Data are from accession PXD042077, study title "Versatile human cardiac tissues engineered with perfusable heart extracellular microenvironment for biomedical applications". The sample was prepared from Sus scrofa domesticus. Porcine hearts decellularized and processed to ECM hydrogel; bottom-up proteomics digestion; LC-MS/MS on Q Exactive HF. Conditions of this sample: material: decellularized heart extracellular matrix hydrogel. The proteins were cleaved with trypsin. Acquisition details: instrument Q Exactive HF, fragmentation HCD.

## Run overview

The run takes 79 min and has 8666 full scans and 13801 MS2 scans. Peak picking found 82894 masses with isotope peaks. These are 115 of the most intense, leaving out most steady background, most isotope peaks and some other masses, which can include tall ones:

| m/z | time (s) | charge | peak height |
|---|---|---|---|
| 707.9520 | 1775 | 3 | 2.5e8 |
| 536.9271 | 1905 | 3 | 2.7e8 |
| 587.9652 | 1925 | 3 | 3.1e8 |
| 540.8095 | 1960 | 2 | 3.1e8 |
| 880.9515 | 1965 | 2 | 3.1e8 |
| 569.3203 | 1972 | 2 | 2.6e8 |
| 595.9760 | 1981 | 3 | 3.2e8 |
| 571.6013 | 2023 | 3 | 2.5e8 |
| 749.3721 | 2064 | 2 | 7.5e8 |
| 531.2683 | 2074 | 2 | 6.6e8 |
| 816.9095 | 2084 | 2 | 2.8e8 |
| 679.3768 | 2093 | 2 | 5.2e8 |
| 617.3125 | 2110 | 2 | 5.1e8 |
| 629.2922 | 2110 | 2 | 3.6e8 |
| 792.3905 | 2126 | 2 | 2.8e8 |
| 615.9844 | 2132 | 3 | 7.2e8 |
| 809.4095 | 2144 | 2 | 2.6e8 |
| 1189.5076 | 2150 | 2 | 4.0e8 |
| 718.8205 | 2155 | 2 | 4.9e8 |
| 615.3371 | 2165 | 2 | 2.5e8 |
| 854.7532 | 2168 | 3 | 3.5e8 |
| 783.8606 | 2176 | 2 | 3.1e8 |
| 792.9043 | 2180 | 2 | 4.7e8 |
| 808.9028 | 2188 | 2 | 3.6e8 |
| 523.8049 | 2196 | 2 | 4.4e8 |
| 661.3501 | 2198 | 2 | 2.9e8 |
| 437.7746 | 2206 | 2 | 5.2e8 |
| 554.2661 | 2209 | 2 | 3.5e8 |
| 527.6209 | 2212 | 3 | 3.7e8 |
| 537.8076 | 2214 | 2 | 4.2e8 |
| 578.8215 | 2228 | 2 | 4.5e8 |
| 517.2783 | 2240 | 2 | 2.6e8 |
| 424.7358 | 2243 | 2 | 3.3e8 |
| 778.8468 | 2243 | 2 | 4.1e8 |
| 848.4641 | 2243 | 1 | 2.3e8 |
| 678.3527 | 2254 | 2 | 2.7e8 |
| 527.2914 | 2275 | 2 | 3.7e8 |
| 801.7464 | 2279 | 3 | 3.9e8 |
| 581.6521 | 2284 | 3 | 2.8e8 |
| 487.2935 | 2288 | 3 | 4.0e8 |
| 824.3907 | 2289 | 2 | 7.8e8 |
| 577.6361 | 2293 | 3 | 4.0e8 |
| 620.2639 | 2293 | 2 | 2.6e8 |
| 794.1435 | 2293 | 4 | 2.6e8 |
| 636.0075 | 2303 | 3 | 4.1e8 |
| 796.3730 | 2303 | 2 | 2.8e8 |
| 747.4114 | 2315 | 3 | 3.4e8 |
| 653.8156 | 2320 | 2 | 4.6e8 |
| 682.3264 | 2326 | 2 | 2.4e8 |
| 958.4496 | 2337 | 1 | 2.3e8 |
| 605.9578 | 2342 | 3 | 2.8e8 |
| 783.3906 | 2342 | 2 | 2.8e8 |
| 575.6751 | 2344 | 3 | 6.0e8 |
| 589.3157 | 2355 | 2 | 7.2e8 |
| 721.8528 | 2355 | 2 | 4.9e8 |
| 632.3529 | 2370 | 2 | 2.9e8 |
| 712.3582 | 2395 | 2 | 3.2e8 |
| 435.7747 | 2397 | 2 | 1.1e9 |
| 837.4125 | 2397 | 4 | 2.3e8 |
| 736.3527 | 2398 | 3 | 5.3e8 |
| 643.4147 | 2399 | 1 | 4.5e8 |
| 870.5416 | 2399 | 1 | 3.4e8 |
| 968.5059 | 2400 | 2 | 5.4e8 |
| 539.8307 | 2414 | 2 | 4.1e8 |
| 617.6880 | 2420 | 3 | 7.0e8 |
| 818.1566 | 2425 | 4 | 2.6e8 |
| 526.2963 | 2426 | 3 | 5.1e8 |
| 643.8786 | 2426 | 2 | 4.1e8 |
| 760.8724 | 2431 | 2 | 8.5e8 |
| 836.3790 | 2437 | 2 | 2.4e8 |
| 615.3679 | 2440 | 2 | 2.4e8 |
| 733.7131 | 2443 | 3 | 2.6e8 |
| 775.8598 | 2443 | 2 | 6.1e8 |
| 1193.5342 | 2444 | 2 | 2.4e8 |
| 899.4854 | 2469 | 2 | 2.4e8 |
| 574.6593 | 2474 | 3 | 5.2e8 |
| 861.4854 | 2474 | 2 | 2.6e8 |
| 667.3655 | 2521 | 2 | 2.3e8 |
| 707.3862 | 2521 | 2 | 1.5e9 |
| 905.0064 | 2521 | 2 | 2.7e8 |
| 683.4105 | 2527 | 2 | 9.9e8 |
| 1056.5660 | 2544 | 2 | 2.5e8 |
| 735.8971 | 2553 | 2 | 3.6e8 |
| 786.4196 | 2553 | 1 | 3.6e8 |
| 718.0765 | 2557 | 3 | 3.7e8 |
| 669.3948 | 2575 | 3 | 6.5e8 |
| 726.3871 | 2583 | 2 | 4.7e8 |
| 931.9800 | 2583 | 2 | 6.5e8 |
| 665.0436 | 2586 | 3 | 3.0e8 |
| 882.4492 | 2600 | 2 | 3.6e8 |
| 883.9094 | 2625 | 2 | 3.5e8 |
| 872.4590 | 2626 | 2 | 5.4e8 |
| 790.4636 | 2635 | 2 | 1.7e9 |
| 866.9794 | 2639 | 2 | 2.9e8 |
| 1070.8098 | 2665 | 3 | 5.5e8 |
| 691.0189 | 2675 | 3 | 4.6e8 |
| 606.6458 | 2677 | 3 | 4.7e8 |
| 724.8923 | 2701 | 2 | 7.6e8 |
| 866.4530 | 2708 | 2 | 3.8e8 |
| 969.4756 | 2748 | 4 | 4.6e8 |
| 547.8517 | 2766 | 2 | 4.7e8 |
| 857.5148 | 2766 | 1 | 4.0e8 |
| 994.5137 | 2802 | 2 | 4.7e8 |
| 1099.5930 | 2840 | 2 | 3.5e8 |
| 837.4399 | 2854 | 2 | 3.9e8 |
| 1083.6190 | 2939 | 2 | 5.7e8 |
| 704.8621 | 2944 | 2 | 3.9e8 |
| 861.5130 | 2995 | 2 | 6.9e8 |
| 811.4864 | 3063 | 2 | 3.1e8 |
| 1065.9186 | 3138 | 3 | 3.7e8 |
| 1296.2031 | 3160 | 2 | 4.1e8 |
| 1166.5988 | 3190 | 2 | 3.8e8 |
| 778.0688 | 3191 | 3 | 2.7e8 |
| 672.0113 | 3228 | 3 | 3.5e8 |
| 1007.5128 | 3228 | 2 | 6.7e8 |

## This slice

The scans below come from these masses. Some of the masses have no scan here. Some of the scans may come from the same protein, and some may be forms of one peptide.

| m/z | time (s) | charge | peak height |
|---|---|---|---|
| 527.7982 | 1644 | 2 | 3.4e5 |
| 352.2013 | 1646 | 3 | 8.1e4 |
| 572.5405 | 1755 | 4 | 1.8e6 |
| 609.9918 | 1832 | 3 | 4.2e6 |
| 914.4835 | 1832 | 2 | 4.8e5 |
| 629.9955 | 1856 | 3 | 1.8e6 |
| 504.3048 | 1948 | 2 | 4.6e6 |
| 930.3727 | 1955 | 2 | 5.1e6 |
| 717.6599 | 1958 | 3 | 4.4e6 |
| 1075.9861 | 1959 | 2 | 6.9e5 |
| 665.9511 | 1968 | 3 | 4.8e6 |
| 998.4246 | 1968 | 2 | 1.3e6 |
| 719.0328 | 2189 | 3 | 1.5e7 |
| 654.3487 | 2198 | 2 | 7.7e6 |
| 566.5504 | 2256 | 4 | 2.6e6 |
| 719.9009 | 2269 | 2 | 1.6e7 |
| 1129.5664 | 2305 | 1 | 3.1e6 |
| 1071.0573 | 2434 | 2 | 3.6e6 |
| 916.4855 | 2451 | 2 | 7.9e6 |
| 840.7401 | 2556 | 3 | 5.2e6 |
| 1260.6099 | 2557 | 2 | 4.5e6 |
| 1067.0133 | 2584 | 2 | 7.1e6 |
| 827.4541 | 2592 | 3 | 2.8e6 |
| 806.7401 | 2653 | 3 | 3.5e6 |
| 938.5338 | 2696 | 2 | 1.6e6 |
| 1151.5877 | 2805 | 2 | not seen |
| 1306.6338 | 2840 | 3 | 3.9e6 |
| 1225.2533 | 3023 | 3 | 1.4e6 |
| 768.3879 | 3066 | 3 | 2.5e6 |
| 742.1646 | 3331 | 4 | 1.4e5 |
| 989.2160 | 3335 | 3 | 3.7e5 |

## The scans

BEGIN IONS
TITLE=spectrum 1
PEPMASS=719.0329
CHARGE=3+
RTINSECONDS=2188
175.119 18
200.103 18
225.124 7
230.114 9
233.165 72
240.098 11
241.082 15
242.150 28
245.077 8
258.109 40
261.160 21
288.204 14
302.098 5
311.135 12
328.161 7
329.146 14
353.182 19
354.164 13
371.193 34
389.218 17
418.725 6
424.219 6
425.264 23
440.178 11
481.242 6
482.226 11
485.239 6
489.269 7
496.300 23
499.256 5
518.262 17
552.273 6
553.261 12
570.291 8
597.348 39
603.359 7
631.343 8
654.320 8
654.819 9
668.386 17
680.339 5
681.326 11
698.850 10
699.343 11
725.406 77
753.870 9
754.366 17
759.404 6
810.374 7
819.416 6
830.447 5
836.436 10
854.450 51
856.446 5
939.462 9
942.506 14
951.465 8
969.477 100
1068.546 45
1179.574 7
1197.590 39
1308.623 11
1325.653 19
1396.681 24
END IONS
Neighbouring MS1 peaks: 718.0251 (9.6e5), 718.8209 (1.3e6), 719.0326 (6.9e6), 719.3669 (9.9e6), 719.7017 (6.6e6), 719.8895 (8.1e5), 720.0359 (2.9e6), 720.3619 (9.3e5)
Top hit: FLQELQAQEVDEGATAHLR, secure
Assigned peaks:
ion	m/z
y1	175.12
internal-QA	200.10
internal-GAT	230.11
a2	233.17
internal-QE-H2O	240.10
internal-LQ	242.15
internal-DE	245.08
internal-QE	258.11
b2	261.16
y2	288.20
internal-DEG	302.10
internal-AQE-H2O	311.14
internal-QAQ	328.16
internal-AQE	329.15
internal-LQE-H2O	353.18
internal-LQE	371.19
b3	389.22
y8-H2O++	418.73
y3	425.26
y9++	485.24
y4	496.30
internal-QELQ	499.26
b4	518.26
y5	597.35
b5	631.34
y12-H2O++	654.32
y12-NH3++	654.82
y6	668.39
y13++	698.85
y7	725.41
y14-H2O++	753.87
y14-NH3++	754.37
b6	759.40
y15++	819.42
b7	830.45
y8-H2O	836.44
y8	854.45
y17-NH3++	939.46
y9-H2O	951.47
y9	969.48
y10	1068.55
y11-H2O	1179.57
y11	1197.59
y12-NH3	1308.62
y12	1325.65
y13	1396.68

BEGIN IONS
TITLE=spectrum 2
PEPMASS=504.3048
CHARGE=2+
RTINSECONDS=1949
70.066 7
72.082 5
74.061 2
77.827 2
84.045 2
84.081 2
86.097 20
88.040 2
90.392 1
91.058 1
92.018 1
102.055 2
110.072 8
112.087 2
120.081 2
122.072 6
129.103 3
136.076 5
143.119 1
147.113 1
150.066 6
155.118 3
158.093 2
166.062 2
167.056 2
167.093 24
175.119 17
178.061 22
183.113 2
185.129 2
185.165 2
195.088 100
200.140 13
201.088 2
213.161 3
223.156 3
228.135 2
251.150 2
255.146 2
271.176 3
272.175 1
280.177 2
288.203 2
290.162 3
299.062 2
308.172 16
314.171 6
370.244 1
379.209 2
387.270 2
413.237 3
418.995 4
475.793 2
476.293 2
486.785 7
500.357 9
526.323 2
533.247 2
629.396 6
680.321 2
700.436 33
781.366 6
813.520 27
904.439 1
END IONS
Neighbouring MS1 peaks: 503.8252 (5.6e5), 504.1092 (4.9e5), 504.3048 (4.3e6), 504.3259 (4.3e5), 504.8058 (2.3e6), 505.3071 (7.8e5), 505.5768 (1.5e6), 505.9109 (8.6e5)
Top hit: GHIAELVLR, secure
Assigned peaks:
ion	m/z
immonium V	72.08
immonium E-H2O	84.05
immonium L/I	86.10
immonium E	102.06
immonium H	110.07
immonium R-NH3	112.09
y1-NH3	158.09
a2	167.09
y1	175.12
internal-IA	185.13
internal-LV-CO	185.17
b2	195.09
internal-AE	201.09
internal-LV	213.16
internal-HI-CO	223.16
internal-HI	251.15
y2-NH3	271.18
a3	280.18
y2	288.20
b3-H2O	290.16
b3	308.17
internal-IAE	314.17
y3-NH3	370.24
b4	379.21
y3	387.27
internal-AELV	413.24
y8++	475.79
y8++ 13C	476.29
y4	500.36
y5	629.40
y6	700.44
y7	813.52

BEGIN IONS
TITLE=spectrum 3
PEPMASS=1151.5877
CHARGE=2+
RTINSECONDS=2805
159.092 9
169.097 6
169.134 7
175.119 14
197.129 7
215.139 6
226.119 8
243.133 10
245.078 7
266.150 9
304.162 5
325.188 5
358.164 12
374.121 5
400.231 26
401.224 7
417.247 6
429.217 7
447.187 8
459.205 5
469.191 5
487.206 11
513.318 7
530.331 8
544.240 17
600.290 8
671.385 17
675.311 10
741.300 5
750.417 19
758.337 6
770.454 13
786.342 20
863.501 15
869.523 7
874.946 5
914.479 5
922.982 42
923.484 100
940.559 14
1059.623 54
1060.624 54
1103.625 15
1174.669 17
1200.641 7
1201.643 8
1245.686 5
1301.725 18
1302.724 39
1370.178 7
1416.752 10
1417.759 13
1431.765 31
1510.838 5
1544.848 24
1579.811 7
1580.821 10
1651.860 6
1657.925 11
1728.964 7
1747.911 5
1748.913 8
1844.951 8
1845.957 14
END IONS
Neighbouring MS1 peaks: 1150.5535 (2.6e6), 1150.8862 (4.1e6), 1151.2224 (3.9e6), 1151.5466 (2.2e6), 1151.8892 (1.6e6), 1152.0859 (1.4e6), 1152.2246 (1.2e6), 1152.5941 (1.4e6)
Top hit: NGQNC(cam)ALLEQAYAVVSALPQR, secure
Assigned peaks:
ion	m/z
y1	175.12
y3	400.23
internal-NC(cam)AL	459.21
y4	513.32
y6	671.39
b7-NH3	741.30
y7	770.45
y8	869.52
y9	940.56
y10	1103.63
y11	1174.67
y12	1302.72
y13	1431.77
y14	1544.85
y15	1657.93
y16	1728.96
Looks chimeric with: ISNVGEDSC(cam)TVQWEPPAYDGGQPVLGYILER, 3+, precursor 1150.55. Ions: y2 304.16, y3 417.25, y4 530.33, y6 750.42, y7 863.50, y9 1059.62, y12 1301.73, y13 1416.75, y14 1579.81, y16 1747.91, y17 1844.95

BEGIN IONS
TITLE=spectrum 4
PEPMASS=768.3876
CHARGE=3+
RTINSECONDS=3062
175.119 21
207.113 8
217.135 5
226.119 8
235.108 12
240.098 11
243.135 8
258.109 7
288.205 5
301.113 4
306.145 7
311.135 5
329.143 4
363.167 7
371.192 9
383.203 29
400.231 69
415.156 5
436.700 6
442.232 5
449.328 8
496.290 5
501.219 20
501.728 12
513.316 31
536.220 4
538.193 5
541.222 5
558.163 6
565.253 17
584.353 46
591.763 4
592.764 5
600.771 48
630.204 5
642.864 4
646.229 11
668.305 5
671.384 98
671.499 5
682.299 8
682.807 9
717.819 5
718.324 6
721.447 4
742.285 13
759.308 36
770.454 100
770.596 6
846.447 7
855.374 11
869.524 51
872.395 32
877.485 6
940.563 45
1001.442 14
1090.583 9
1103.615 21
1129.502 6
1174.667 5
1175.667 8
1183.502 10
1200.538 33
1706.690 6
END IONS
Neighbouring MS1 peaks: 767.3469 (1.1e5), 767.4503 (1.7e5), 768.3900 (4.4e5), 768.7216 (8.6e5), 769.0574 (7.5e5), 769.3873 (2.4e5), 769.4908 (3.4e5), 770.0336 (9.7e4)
Relative to scan 3, the neutral mass is about 0.98 Da heavier. Shared peaks include scan 3's y3, y4, y6, y7, y8, y9, y10 and y11.
Top hit: N(deam)GQNC(cam)ALLEQAYAVVSALPQR, favoured; else NGQ(deam)NC(cam)ALLEQAYAVVSALPQR, outside chance
The fragments leave the site open.
Assigned peaks, assuming the first:
ion	m/z
y1	175.12
internal-AY-CO	207.11
internal-PQ	226.12
internal-AY	235.11
internal-EQ-H2O	240.10
internal-LE	243.14
internal-EQ	258.11
b3	301.11
internal-AYA	306.15
internal-QAY	363.17
internal-LEQ	371.19
y3-NH3	383.20
y3	400.23
b4	415.16
internal-LEQA	442.23
y4-NH3	496.29
y4	513.32
b5-NH3	558.16
y5	584.35
y12-H2O++	642.86
b6	646.23
y6	671.38
b7-NH3	742.29
b7	759.31
y7	770.45
b8-NH3	855.37
y8	869.52
b8	872.40
y9	940.56
b9	1001.44
y10	1103.62
b10	1129.50
y11	1174.67
b11-NH3	1183.50
b11	1200.54

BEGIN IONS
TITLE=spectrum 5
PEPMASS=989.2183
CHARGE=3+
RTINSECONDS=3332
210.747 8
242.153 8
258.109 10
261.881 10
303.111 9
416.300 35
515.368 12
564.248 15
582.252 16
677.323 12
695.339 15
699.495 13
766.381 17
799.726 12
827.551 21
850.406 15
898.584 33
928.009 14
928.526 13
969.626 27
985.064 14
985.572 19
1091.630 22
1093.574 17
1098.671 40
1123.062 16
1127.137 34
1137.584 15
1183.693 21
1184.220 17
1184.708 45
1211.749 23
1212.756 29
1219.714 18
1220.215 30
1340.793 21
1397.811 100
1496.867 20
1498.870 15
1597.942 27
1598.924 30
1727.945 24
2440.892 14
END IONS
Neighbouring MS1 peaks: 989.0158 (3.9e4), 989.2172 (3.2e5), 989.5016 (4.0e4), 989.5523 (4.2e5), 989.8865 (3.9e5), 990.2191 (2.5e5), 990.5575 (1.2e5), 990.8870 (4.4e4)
Top hit: GTGPSEALATLLQETVGELEAAQALVLKR, secure
Assigned peaks:
ion	m/z
internal-LQ	242.15
internal-QE	258.11
y3	416.30
y4	515.37
b7-H2O	582.25
b8-H2O	695.34
y6	699.50
b9-H2O	766.38
y7	827.55
y8	898.58
y17++	928.01
y9	969.63
y20++	1091.63
y10	1098.67
y21++	1127.14
y22++	1183.69
y11	1211.75
y11 13C	1212.76
y12	1340.79
y13	1397.81
y14	1496.87
y15	1597.94

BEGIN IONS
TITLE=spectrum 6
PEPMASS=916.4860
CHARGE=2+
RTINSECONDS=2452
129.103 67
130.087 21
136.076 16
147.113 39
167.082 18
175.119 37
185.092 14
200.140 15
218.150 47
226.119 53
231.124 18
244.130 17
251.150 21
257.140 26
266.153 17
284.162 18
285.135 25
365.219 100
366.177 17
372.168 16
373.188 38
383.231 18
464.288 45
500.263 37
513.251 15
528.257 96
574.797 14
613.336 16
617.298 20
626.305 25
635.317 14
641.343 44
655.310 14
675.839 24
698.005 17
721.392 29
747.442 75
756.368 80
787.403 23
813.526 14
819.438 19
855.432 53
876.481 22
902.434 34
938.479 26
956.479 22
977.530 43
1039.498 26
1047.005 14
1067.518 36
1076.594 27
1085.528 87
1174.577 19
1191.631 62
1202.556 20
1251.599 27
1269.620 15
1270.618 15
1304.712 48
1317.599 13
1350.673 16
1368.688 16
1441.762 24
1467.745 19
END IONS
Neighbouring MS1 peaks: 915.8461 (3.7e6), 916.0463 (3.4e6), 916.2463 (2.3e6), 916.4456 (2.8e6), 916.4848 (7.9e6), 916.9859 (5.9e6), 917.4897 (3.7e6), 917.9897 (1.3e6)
Top hit: (cam)-VSFHLDVTEPSVVFAK, favoured
Assigned peaks:
ion	m/z
a1	129.10
y1-NH3	130.09
y1	147.11
internal-PS-H2O	167.08
internal-PS	185.09
y2-H2O	200.14
y2	218.15
b2-H2O	226.12
b2	244.13
internal-HL	251.15
internal-FH-CO	257.14
internal-PSV-H2O	266.15
internal-PSV	284.16
internal-FH	285.14
y3	365.22
internal-HLD	366.18
internal-SFH	372.17
b3-H2O	373.19
internal-PSVV	383.23
y4	464.29
a4	500.26
b4	528.26
b11-H2O++	626.31
b11++	635.32
b5	641.34
b12-H2O++	675.84
y13++	721.39
y7	747.44
b6	756.37
b7	855.43
y8	876.48
b8-H2O	938.48
b8	956.48
y9	977.53
b9-H2O	1067.52
y10	1076.59
b9	1085.53
y11	1191.63
b11-H2O	1251.60
b11	1269.62
b11 13C	1270.62
y12	1304.71
b12-H2O	1350.67
b12	1368.69
y13	1441.76
b13	1467.75

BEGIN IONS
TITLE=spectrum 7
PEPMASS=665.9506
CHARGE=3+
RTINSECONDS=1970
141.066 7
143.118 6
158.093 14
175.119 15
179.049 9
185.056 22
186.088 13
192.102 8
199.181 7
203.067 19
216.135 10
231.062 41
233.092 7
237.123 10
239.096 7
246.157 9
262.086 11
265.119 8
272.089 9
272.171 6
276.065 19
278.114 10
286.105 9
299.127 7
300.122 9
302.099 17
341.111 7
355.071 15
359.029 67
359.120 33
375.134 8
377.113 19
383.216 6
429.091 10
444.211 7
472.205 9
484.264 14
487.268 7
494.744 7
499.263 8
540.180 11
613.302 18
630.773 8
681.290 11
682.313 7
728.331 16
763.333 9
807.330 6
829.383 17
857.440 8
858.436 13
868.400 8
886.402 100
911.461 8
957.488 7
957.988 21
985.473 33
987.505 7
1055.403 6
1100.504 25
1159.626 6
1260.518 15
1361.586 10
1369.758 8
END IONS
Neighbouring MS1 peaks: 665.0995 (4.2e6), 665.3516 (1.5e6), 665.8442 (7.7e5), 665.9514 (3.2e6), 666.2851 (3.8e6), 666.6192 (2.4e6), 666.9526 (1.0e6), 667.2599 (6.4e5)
Top hit: DDAGLYTC(cam)DVGTDETHAR, secure
Assigned peaks:
ion	m/z
y1-NH3	158.09
y1	175.12
a2	203.07
b2	231.06
internal-YT-CO	237.12
y2	246.16
internal-TC(cam)	262.09
internal-YT	265.12
internal-C(cam)D	276.07
b3	302.10
b4-H2O	341.11
b4	359.12
internal-C(cam)DV	375.13
internal-TC(cam)D	377.11
y3	383.22
a5	444.21
b5	472.21
y4	484.26
internal-YTC(cam)D	540.18
y5	613.30
y11++	630.77
y12++	681.29
y6	728.33
y7	829.38
y8-H2O	868.40
y8	886.40
y9	985.47
y10	1100.50
y12	1361.59

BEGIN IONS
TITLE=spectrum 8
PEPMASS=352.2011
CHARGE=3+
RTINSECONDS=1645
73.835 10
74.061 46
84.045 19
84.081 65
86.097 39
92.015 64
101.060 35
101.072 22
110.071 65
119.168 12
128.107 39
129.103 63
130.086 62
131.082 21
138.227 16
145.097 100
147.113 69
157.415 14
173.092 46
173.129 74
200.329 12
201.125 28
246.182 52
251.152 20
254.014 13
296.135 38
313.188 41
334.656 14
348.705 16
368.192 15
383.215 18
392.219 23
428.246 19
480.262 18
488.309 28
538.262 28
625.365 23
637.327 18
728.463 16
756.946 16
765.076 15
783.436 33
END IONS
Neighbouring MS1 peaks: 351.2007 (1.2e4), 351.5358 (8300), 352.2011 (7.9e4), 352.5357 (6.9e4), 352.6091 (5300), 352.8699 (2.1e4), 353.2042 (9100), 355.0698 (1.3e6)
Top hit: VTASAHLEVK, secure
Assigned peaks:
ion	m/z
y1++	74.06
immonium E-H2O	84.05
immonium K-NH3	84.08
immonium L/I	86.10
immonium H	110.07
y1-H2O	129.10
y1-NH3	130.09
internal-TA-CO	145.10
y1	147.11
internal-TA	173.09
a2	173.13
b2	201.13
y2	246.18
internal-HL	251.15
internal-SAH	296.14
y5++	313.19
y6++	348.71
y7-H2O++	383.22
y7++	392.22
y4	488.31
y5	625.37
y7	783.44

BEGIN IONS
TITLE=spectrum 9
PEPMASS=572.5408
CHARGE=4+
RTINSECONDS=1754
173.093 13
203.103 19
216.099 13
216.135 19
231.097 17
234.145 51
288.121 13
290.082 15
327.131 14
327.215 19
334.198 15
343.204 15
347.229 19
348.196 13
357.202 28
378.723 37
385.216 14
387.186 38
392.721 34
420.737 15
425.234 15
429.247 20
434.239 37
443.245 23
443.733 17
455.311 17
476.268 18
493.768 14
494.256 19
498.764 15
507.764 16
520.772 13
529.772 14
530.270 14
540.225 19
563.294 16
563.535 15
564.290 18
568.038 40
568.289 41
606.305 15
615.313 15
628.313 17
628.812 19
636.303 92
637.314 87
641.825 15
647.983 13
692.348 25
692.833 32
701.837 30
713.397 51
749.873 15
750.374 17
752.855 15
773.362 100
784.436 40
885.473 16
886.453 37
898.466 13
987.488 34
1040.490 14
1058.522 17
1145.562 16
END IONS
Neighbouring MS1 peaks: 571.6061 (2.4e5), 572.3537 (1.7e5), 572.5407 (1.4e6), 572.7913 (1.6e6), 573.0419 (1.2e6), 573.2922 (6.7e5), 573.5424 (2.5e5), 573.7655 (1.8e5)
Top hit: GLRKEEATEGASATLHC(cam)ELSK, secure
Assigned peaks:
ion	m/z
internal-AT	173.09
internal-TE-CO	203.10
internal-GAS	216.10
y2-H2O	216.14
internal-TE	231.10
y2	234.15
internal-TEG	288.12
internal-C(cam)E	290.08
b3	327.22
y3	347.23
b6-H2O++	348.20
b6++	357.20
y6++	387.19
b7++	392.72
b8-H2O++	434.24
b8++	443.25
y7++	443.73
b4	455.31
y4	476.27
y8++	494.26
b9-H2O++	498.76
b9++	507.76
y9-H2O++	520.77
y9++	529.77
y9++ 13C	530.27
internal-LHC(cam)E	540.23
p-H2O++++	568.04
p-NH3++++	568.29
b12-H2O++	606.31
b12++	615.31
y12-H2O++	628.31
y12-H2O++ 13C	628.81
y5	636.30
y12++	637.31
b13-H2O++	641.83
b14-H2O++	692.35
b14-NH3++	692.83
y13++	701.84
b6	713.40
y6	773.36
b7	784.44
b8	885.47
y7	886.45
y8	987.49
y9	1058.52
y10	1145.56

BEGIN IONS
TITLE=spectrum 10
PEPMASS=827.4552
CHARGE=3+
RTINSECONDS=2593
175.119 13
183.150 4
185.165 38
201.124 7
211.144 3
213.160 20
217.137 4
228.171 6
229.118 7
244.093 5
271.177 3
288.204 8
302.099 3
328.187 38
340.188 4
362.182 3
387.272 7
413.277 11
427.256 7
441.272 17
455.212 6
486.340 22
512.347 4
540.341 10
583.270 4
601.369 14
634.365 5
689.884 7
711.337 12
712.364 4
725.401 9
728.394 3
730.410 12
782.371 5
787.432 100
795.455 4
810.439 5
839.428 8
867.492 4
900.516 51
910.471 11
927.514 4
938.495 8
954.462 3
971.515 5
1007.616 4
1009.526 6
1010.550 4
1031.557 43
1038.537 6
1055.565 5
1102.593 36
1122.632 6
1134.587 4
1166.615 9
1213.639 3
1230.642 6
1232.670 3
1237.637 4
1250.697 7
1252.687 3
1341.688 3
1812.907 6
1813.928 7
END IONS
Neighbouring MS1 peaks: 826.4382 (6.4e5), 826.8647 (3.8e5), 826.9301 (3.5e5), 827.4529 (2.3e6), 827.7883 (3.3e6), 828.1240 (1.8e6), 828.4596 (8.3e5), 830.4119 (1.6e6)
Top hit: LVDIVKPLEDQQAMLGEDVVLR, secure
Assigned peaks:
ion	m/z
y1	175.12
internal-PL-CO	183.15
a2	185.17
internal-DI-CO	201.12
internal-PL	211.14
b2	213.16
internal-VK	228.17
internal-DI	229.12
internal-DQ	244.09
y2-NH3	271.18
y2	288.20
internal-GED	302.10
b3	328.19
internal-PLE	340.19
y3	387.27
a4	413.28
internal-VDIV	427.26
b4	441.27
internal-PLED	455.21
y4	486.34
a5	512.35
b5	540.34
internal-PLEDQ	583.27
y5	601.37
b12++	689.88
b13++	725.40
y6	730.41
y7	787.43
y8	900.52
b9	1007.62
y9	1031.56
b19-H2O++	1038.54
y10	1102.59
b10	1122.63
y11	1230.64
b11	1250.70
y12-NH3	1341.69
y16	1812.91

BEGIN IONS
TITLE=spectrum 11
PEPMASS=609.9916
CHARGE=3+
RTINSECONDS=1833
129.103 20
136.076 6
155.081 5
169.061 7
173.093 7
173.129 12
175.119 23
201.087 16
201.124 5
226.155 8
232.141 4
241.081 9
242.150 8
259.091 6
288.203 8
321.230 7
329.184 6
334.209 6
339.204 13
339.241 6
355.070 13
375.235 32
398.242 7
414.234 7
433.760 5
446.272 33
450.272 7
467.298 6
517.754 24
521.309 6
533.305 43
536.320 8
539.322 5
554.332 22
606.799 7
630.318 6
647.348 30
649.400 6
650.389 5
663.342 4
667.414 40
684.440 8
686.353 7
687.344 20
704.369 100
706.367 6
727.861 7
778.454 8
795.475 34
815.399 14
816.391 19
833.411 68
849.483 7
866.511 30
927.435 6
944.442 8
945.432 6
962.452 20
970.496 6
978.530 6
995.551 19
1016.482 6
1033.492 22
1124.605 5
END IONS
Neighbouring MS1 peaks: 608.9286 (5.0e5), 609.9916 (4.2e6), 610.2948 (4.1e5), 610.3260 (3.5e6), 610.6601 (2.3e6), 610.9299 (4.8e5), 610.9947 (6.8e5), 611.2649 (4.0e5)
Top hit: KPLQSLQAEEGNSASLR, secure
Assigned peaks:
ion	m/z
internal-AE-CO	173.09
internal-SL-CO	173.13
y1	175.12
internal-AE	201.09
internal-SL	201.12
b2	226.16
internal-EE-H2O	241.08
internal-LQ	242.15
internal-EE	259.09
y2	288.20
b3-H2O	321.23
internal-LQS	329.18
b6++	334.21
internal-PLQ	339.20
b3	339.24
y3	375.24
b7++	398.24
b8++	433.76
y4	446.27
b4-NH3	450.27
b4	467.30
y5	533.31
b5-H2O	536.32
internal-PLQSL	539.32
b5	554.33
y6-NH3	630.32
y6	647.35
b6-H2O	649.40
b6-NH3	650.39
b6	667.41
y7-H2O	686.35
y7-NH3	687.34
y7	704.37
b7-NH3	778.45
b7	795.48
y8-H2O	815.40
y8-NH3	816.39
y8	833.41
b8-NH3	849.48
b8	866.51
y9-H2O	944.44
y9-NH3	945.43
y9	962.45
b9-NH3	978.53
b9	995.55
y10	1033.49
b10	1124.61

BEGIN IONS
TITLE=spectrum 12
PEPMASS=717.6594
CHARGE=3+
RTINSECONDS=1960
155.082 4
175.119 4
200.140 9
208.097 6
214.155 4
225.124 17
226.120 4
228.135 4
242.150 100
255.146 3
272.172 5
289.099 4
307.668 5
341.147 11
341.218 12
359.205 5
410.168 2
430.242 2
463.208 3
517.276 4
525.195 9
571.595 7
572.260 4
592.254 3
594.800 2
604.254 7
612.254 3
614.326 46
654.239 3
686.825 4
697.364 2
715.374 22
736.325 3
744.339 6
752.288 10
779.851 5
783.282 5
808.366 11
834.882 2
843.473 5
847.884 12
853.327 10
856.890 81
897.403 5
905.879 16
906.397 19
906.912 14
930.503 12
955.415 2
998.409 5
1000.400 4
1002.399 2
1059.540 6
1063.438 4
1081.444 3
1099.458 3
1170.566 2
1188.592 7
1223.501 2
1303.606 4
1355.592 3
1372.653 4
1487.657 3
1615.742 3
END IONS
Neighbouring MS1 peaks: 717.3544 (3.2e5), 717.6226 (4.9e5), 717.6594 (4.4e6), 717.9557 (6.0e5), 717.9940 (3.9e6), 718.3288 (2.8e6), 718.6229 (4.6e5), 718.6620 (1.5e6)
Top hit: LQVPGADS(ph)DEESKTPSASPR, secure
Assigned peaks:
ion	m/z
internal-PG	155.08
y1	175.12
internal-QV-CO	200.14
a2	214.16
b2-NH3	225.12
internal-PGA	226.12
internal-QV	228.14
b2	242.15
y2-NH3	255.15
y2	272.17
y6++	307.67
internal-PGAD	341.15
b3	341.22
y3	359.21
y4	430.24
y5	517.28
y11++	594.80
y17+++	604.25
y6	614.33
y13-H3PO4++	686.83
y7-H2O	697.36
y7	715.37
y14-H3PO4++	744.34
y15-H3PO4++	779.85
y16-H3PO4++	808.37
y8	843.47
y17-H3PO4++	856.89
y17++	905.88
y9	930.50
y18++	955.42
y10	1059.54
y11-H2O	1170.57
y11	1188.59
y12	1303.61
y14-H3PO4	1487.66

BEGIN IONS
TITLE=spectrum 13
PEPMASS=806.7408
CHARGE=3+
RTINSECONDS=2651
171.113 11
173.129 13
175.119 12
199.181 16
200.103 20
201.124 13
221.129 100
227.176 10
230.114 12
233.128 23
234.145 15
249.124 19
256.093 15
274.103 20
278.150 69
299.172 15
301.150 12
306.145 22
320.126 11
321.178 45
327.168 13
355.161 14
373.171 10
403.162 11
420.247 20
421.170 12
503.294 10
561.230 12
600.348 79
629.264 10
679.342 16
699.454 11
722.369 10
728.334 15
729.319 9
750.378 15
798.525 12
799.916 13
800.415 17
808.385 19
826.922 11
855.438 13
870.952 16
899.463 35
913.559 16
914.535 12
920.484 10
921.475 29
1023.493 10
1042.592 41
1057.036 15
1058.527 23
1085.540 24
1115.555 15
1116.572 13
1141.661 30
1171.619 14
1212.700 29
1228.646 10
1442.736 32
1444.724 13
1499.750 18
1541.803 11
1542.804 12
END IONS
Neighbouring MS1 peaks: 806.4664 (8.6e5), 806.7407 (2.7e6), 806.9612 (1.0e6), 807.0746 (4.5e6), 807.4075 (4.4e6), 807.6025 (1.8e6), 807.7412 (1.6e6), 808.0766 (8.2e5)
Top hit: TFGDTVAQVGDVLH(cam)LEC(cam)VVSSK, uncertain
Assigned peaks:
ion	m/z
internal-VA	171.11
internal-TV-CO	173.13
internal-AQ	200.10
internal-TV	201.12
a2	221.13
y2	234.15
b2	249.12
internal-GDT-H2O	256.09
internal-GDT	274.10
a3	278.15
internal-VAQ	299.17
b3	306.15
internal-FGD	320.13
y3	321.18
internal-GDTV	373.17
b4-H2O	403.16
y4	420.25
b4	421.17
y6	679.34
y13++	750.38
y14++	799.92
y14++ 13C	800.42
y7	808.39
y15-NH3++	855.44
y16++	899.46
y8	921.48
y19++	1057.04
y20++	1085.54
y9	1115.56
y10	1228.65
y12	1442.74
y13	1499.75

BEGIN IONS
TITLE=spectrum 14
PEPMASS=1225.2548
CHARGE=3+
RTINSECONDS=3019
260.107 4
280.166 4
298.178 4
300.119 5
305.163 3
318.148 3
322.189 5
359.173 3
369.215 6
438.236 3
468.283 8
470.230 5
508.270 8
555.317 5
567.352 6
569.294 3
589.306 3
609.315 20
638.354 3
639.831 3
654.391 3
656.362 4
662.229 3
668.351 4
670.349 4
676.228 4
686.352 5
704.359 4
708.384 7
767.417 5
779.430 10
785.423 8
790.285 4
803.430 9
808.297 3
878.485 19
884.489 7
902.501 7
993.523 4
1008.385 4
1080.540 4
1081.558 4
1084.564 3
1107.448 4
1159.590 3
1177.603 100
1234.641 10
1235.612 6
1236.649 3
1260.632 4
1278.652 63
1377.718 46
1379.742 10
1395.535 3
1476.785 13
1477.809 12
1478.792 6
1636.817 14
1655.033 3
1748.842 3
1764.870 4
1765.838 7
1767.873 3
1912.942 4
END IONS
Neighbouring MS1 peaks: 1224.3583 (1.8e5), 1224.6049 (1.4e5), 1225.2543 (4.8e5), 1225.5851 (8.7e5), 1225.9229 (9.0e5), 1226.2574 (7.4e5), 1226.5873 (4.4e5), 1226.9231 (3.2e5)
Top hit: FTSPLSAVVAEEGC(cam)EANFQC(cam)VVTPSDVAVTWFR, secure
Assigned peaks:
ion	m/z
internal-C(cam)V	260.11
internal-SPL-H2O	280.17
internal-SPL	298.18
internal-PSD	300.12
y4++	305.16
b3-H2O	318.15
y2	322.19
internal-C(cam)VV	359.17
internal-PLSA	369.22
internal-PLSAV	468.28
y3	508.27
internal-PLSAVV	567.35
internal-PSDVAV	569.29
y10++	589.31
y4	609.32
y11++	639.83
b7-H2O	686.35
b7	704.36
y5	708.38
y6	779.43
b8-H2O	785.42
b8	803.43
y7	878.49
b9-H2O	884.49
b9	902.50
y8	993.52
y9	1080.54
b11-H2O	1084.56
y10-H2O	1159.59
y10	1177.60
y11-H2O	1260.63
y11	1278.65
y12	1377.72
y13	1476.79
y14	1636.82
y15	1764.87

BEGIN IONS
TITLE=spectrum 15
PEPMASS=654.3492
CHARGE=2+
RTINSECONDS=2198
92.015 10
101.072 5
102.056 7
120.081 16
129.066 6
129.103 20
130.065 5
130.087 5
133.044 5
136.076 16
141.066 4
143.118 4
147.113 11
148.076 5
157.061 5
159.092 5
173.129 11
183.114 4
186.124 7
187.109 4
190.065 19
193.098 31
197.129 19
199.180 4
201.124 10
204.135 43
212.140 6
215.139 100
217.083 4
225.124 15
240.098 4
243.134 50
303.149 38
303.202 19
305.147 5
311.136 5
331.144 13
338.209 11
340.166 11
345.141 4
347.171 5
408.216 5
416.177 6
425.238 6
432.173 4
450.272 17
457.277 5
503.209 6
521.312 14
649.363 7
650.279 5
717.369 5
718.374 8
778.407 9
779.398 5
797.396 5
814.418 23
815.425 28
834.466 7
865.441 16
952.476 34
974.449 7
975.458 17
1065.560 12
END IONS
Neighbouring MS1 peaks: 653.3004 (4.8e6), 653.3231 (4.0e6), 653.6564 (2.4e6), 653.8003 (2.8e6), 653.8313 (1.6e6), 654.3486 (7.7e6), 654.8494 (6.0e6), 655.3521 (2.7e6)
Top hit: ELLSSEQAFVGK, secure
Assigned peaks:
ion	m/z
immonium Q	101.07
a1	102.06
immonium F	120.08
y1-H2O	129.10
y1-NH3	130.09
y1	147.11
internal-LS-CO	173.13
internal-LS-H2O	183.11
y2-H2O	186.12
y2-NH3	187.11
internal-LS	201.12
y2	204.14
a2	215.14
internal-SE	217.08
b2-H2O	225.12
b2	243.13
y3	303.20
b3-H2O	338.21
internal-SEQ	345.14
internal-QAF	347.17
internal-SEQA	416.18
b4-H2O	425.24
internal-SSEQ	432.17
y4	450.27
y5	521.31
y6	649.36
y7	778.41
y8	865.44
y9	952.48
y10	1065.56

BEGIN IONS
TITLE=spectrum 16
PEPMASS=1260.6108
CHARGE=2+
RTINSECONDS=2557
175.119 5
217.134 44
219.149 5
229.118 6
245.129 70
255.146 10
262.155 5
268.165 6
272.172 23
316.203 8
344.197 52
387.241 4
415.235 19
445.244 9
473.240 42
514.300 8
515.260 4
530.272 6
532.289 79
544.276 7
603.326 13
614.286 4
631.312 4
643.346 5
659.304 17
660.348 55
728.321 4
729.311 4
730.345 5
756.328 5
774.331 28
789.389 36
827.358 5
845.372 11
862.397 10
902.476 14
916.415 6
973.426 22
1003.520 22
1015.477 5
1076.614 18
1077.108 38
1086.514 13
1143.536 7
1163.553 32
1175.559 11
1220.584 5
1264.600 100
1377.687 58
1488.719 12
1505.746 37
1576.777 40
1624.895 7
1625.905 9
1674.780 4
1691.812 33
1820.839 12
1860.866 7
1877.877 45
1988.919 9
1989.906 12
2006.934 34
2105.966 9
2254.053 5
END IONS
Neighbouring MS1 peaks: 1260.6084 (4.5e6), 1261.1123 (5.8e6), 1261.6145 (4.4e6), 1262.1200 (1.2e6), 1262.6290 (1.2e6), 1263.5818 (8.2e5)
Top hit: AVPFVEGEDAQITC(cam)TIEGAPYPR, secure
Assigned peaks:
ion	m/z
y1	175.12
internal-PF-CO	217.13
internal-VE	229.12
internal-PF	245.13
y2-NH3	255.15
b3	268.17
y2	272.17
internal-VPF	344.20
a4	387.24
b4	415.24
internal-PFVE	473.24
b5	514.30
y4-NH3	515.26
y4	532.29
y5	603.33
b6	643.35
internal-PFVEGE	659.30
y6	660.35
y7	789.39
y8	902.48
y9	1003.52
b10	1015.48
b11	1143.54
y10	1163.55
y21++	1175.56
y11	1264.60
y12	1377.69
y13-NH3	1488.72
y13	1505.75
y14	1576.78
y15-NH3	1674.78
y15	1691.81
y16	1820.84
b17	1860.87
y17	1877.88
b19	1988.92
y18-NH3	1989.91
y18	2006.93
y19	2105.97

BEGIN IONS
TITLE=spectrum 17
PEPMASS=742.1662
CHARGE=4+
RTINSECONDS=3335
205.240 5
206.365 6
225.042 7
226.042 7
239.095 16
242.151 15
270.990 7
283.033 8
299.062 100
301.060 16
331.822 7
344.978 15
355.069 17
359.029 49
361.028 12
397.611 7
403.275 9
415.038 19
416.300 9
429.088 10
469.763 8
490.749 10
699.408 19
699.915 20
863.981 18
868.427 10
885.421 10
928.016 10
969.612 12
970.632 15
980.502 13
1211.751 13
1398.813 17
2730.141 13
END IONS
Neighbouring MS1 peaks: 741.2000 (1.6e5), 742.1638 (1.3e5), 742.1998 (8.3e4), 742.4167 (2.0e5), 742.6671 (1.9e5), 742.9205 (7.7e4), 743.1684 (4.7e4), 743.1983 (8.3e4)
Same neutral mass as scan 5, at another charge and at about the same time. The peaks in common include scan 5's y3, y9, y11 and y17++.
Top hit: GTGPSEALATLLQETVGELEAAQALVLKR, probable
Assigned peaks:
ion	m/z
y3	416.30
y13++	699.41
y13++ 13C	699.92
y16++	863.98
b10	885.42
y17++	928.02
y9	969.61
b11-H2O	980.50
y11	1211.75

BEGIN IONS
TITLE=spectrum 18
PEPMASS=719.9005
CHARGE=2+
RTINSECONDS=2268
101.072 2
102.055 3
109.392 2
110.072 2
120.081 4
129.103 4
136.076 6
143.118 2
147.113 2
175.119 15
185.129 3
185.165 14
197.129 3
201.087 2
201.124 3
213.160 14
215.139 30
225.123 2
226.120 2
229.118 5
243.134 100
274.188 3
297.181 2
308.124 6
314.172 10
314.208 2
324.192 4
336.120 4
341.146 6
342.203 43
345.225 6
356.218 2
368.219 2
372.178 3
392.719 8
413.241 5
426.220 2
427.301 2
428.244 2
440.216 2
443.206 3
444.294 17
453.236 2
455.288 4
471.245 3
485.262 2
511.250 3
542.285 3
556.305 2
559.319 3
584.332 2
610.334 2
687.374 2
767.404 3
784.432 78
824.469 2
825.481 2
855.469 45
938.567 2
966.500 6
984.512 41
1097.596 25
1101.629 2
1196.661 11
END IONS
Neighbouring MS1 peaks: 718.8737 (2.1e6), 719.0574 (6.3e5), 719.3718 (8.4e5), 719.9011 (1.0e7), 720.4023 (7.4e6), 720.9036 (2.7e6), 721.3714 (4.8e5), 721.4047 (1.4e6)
Top hit: LEVLEAPQDVAVR, secure
Assigned peaks:
ion	m/z
immonium Q	101.07
immonium E	102.06
y1	175.12
internal-VL-CO	185.17
internal-EA	201.09
internal-EV-CO	201.12
internal-VL	213.16
a2	215.14
b2-H2O	225.12
internal-PQ	226.12
internal-EV	229.12
b2	243.13
y2	274.19
internal-LEA	314.17
a3	314.21
b3-H2O	324.19
internal-PQD	341.15
b3	342.20
y3	345.23
y7++	392.72
internal-VLEA	413.24
internal-PQDV	440.22
y4	444.29
b4	455.29
internal-EVLE	471.25
internal-PQDVA	511.25
y5	559.32
b5	584.33
y6	687.37
y7-NH3	767.40
y7	784.43
y8	855.47
y9-H2O	966.50
y9	984.51
y10	1097.60
y11	1196.66

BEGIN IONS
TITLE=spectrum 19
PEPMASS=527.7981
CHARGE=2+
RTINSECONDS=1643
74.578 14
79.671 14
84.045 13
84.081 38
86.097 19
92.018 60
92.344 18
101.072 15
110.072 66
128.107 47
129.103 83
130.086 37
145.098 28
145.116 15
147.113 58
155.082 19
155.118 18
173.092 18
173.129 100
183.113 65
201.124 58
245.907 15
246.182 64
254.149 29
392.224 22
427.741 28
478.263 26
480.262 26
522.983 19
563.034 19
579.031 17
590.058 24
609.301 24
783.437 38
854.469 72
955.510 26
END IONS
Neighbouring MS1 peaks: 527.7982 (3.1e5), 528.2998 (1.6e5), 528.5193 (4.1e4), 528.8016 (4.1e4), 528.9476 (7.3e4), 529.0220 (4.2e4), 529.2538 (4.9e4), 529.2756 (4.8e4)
Same neutral mass as scan 8, in a different charge state and at about the same time. The peaks in common include that scan's b2, y1, y2, y7 and y7++.
Top hit: VTASAHLEVK, secure
Assigned peaks:
ion	m/z
immonium E-H2O	84.05
immonium K-NH3	84.08
immonium L/I	86.10
immonium H	110.07
y1-H2O	129.10
y1-NH3	130.09
internal-TA-CO	145.10
y1	147.11
internal-TA-H2O	155.08
internal-TA	173.09
a2	173.13
b2-H2O	183.11
b2	201.12
y2	246.18
b3-H2O	254.15
y7++	392.22
y8++	427.74
y9++	478.26
y7	783.44
y8	854.47

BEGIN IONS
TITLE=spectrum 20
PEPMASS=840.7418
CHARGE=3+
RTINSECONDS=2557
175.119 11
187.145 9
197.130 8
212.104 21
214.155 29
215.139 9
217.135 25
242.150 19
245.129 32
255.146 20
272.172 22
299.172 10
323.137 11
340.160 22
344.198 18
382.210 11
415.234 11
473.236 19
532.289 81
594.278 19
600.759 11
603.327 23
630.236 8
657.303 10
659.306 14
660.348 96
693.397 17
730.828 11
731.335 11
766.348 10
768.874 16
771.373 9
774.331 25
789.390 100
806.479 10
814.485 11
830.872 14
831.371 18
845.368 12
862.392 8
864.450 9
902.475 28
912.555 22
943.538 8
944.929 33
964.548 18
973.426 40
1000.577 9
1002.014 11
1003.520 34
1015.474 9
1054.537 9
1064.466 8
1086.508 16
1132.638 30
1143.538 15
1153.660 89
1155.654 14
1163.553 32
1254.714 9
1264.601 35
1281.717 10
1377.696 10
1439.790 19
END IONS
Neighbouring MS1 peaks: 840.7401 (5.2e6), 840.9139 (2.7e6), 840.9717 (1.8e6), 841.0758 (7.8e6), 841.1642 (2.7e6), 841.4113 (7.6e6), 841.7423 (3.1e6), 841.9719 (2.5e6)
Same neutral mass as scan 16, in a different charge state and at about the same time. Recurring here: that scan's y5, y6, y7, y8, y9, y10, y11 and y12.
Top hit: AVPFVEGEDAQITC(cam)TIEGAPYPR, secure
Assigned peaks:
ion	m/z
y1	175.12
y2-NH3	255.15
y2	272.17
internal-VPF	344.20
b4	415.23
y4	532.29
y5	603.33
internal-PFVEGE	659.31
y6	660.35
y7-H2O	771.37
y7	789.39
y8	902.48
y9	1003.52
b10	1015.47
b11	1143.54
y10	1163.55
y11	1264.60
y12	1377.70

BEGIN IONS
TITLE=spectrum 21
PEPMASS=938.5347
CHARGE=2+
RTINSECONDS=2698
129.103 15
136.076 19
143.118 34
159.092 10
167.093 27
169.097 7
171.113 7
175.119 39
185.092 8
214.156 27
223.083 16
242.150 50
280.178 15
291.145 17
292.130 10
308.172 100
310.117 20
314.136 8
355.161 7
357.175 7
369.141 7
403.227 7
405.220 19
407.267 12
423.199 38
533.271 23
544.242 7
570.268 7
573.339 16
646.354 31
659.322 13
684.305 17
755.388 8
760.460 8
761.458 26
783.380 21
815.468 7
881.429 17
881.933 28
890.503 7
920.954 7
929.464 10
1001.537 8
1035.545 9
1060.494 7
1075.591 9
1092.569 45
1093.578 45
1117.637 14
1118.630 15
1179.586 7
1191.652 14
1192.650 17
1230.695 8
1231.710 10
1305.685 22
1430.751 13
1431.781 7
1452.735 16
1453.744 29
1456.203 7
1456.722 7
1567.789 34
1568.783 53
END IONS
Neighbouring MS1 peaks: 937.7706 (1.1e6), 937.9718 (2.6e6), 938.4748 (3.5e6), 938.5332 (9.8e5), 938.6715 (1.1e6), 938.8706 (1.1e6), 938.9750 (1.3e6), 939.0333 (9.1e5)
Top hit: (cam)-IAYQLLVQEPSAVFIK, probable
Assigned peaks:
ion	m/z
y1-H2O	129.10
immonium Y	136.08
a1	143.12
b1	171.11
a2	214.16
b2	242.15
internal-EPS	314.14
internal-QEP	355.16
internal-VQE	357.18
b3	405.22
y3	407.27
b4	533.27
b5	646.35
y7	761.46
y8	890.50
y9-NH3	1001.54
y10	1117.64
y11	1230.70

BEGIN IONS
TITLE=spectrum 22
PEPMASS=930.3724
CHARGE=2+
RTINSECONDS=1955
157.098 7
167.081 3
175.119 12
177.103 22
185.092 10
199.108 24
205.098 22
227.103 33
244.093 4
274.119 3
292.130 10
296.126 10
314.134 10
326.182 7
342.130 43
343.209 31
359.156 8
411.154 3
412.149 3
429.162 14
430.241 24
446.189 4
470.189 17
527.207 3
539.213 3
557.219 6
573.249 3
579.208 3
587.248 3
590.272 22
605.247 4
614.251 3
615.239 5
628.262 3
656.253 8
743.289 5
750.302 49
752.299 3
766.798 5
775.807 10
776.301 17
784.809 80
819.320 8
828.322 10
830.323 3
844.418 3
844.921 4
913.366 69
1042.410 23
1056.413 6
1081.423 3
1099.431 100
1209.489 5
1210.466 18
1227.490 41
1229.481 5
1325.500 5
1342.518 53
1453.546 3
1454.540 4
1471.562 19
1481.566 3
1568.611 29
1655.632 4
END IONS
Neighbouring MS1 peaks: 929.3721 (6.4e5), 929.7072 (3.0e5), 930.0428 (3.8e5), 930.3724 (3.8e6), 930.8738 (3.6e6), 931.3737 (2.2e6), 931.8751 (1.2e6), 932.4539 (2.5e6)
Top hit: GFSPEDQGEYC(cam)C(cam)SPAR, secure
Assigned peaks:
ion	m/z
internal-SP-CO	157.10
internal-SP-H2O	167.08
y1	175.12
a2	177.10
internal-SP	185.09
internal-PE-CO	199.11
b2	205.10
internal-PE	227.10
internal-DQ	244.09
b3-H2O	274.12
b3	292.13
internal-SPE-H2O	296.13
internal-SPE	314.13
y3-NH3	326.18
internal-PED	342.13
y3	343.21
internal-SPED	429.16
y4	430.24
internal-PEDQ	470.19
internal-PEDQG	527.21
y5-NH3	573.25
y5	590.27
y10-H2O++	605.25
y10++	614.25
b6-H2O	615.24
internal-PEDQGE	656.25
y6	750.30
y13-H2O++	775.81
y13-NH3++	776.30
y13++	784.81
y14-H2O++	819.32
y14++	828.32
y7	913.37
y8	1042.41
y9-H2O	1081.42
y9	1099.43
y10-H2O	1209.49
y10-NH3	1210.47
y10	1227.49
y11-NH3	1325.50
y11	1342.52
y12-H2O	1453.55
y12-NH3	1454.54
y12	1471.56
y13	1568.61
y14	1655.63

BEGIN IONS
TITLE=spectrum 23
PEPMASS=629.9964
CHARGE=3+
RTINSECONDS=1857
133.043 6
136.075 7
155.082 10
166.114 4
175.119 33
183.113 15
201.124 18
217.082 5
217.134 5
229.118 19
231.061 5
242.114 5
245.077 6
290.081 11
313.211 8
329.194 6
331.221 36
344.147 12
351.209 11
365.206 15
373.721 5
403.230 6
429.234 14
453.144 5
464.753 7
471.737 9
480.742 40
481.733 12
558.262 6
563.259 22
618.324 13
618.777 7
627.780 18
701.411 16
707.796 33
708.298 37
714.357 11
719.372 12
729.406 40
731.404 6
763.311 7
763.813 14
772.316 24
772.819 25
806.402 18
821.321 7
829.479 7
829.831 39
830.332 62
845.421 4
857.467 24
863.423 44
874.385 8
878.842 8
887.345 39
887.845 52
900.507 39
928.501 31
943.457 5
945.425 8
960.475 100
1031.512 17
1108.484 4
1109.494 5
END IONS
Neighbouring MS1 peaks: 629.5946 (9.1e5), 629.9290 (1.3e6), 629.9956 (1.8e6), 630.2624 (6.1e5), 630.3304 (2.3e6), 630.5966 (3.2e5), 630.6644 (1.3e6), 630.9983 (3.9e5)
Top hit: TARPFGVQAPGSTSQVER, secure
Assigned peaks:
ion	m/z
b2-H2O	155.08
y1	175.12
internal-PGS	242.11
b3	329.19
b7++	365.21
y3	403.23
b8++	429.23
b9++	464.75
y9-H2O++	471.74
y9++	480.74
y5	618.32
a7	701.41
y6	719.37
b7	729.41
y7	806.40
b8	857.47
y8	863.42
a9	900.51
b9	928.50
y9-NH3	943.46
y9	960.48
y10	1031.51

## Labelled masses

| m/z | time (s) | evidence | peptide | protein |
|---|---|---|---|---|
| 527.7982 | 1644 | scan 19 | VTASAHLEVK | non-specific serine/threonine protein kinase (A0A8D1NFF7) |
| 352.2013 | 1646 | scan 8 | VTASAHLEVK | non-specific serine/threonine protein kinase (A0A8D1NFF7) |
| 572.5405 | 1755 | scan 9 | GLRKEEATEGASATLHC(cam)ELSK | non-specific serine/threonine protein kinase (A0A8D1NFF7) |
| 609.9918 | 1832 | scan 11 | KPLQSLQAEEGNSASLR | non-specific serine/threonine protein kinase (A0A8D1NFF7) |
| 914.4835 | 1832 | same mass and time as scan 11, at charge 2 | KPLQSLQAEEGNSASLR | non-specific serine/threonine protein kinase (A0A8D1NFF7) |
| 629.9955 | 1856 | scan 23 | TARPFGVQAPGSTSQVER | Synaptopodin (A0A8D1PNB7) |
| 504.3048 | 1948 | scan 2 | GHIAELVLR | non-specific serine/threonine protein kinase (A0A8D1NFF7) |
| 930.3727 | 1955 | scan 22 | GFSPEDQGEYC(cam)C(cam)SPAR | non-specific serine/threonine protein kinase (A0A8D1NFF7) |
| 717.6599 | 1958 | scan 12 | LQVPGADS(ph)DEESKTPSASPR | non-specific serine/threonine protein kinase (A0A8D1NFF7) |
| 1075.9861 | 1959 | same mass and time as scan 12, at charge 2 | LQVPGADS(ph)DEESKTPSASPR | non-specific serine/threonine protein kinase (A0A8D1NFF7) |
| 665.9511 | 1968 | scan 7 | DDAGLYTC(cam)DVGTDETHAR | non-specific serine/threonine protein kinase (A0A8D1NFF7) |
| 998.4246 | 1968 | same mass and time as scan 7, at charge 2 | DDAGLYTC(cam)DVGTDETHAR | non-specific serine/threonine protein kinase (A0A8D1NFF7) |
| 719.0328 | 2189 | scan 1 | FLQELQAQEVDEGATAHLR | non-specific serine/threonine protein kinase (A0A8D1NFF7) |
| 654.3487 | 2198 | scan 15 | ELLSSEQAFVGK | non-specific serine/threonine protein kinase (A0A8D1NFF7) |
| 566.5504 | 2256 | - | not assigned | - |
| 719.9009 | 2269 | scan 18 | LEVLEAPQDVAVR | non-specific serine/threonine protein kinase (A0A8D1NFF7) |
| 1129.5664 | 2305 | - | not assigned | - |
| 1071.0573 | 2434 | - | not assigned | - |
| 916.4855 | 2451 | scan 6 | (cam)-VSFHLDVTEPSVVFAK (uncertain) | non-specific serine/threonine protein kinase (A0A8D1NFF7), if the peptide is right |
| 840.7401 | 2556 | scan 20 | AVPFVEGEDAQITC(cam)TIEGAPYPR | non-specific serine/threonine protein kinase (A0A8D1NFF7) |
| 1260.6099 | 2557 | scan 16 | AVPFVEGEDAQITC(cam)TIEGAPYPR | non-specific serine/threonine protein kinase (A0A8D1NFF7) |
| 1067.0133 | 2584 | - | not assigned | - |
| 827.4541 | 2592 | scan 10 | LVDIVKPLEDQQAMLGEDVVLR | non-specific serine/threonine protein kinase (A0A8D1NFF7) |
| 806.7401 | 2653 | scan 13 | TFGDTVAQVGDVLH(cam)LEC(cam)VVSSK (uncertain) | non-specific serine/threonine protein kinase (A0A8D1NFF7), if the peptide is right |
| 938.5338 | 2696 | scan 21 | (cam)-IAYQLLVQEPSAVFIK | a variant or close relative of non-specific serine/threonine protein kinase (A0A8D1NFF7) |
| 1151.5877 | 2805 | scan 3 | NGQNC(cam)ALLEQAYAVVSALPQR | non-specific serine/threonine protein kinase (A0A8D1NFF7) |
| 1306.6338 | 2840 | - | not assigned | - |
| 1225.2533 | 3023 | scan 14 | FTSPLSAVVAEEGC(cam)EANFQC(cam)VVTPSDVAVTWFR | non-specific serine/threonine protein kinase (A0A8D1NFF7) |
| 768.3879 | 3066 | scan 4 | N(deam)GQNC(cam)ALLEQAYAVVSALPQR (site uncertain) | non-specific serine/threonine protein kinase (A0A8D1NFF7) |
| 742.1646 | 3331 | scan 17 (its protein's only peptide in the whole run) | GTGPSEALATLLQETVGELEAAQALVLKR | STAT6 (rests on one peptide) |
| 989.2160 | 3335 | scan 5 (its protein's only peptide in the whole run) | GTGPSEALATLLQETVGELEAAQALVLKR | STAT6 (rests on one peptide) |

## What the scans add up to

- Scans 1, 2, 3, 4, 7, 8, 9, 10, 11, 12, 14, 15, 16, 18, 19, 20, 21 and 22: 15 peptides of non-specific serine/threonine protein kinase (A0A8D1NFF7) or of its close relatives. Scans 6 and 13 may belong here too.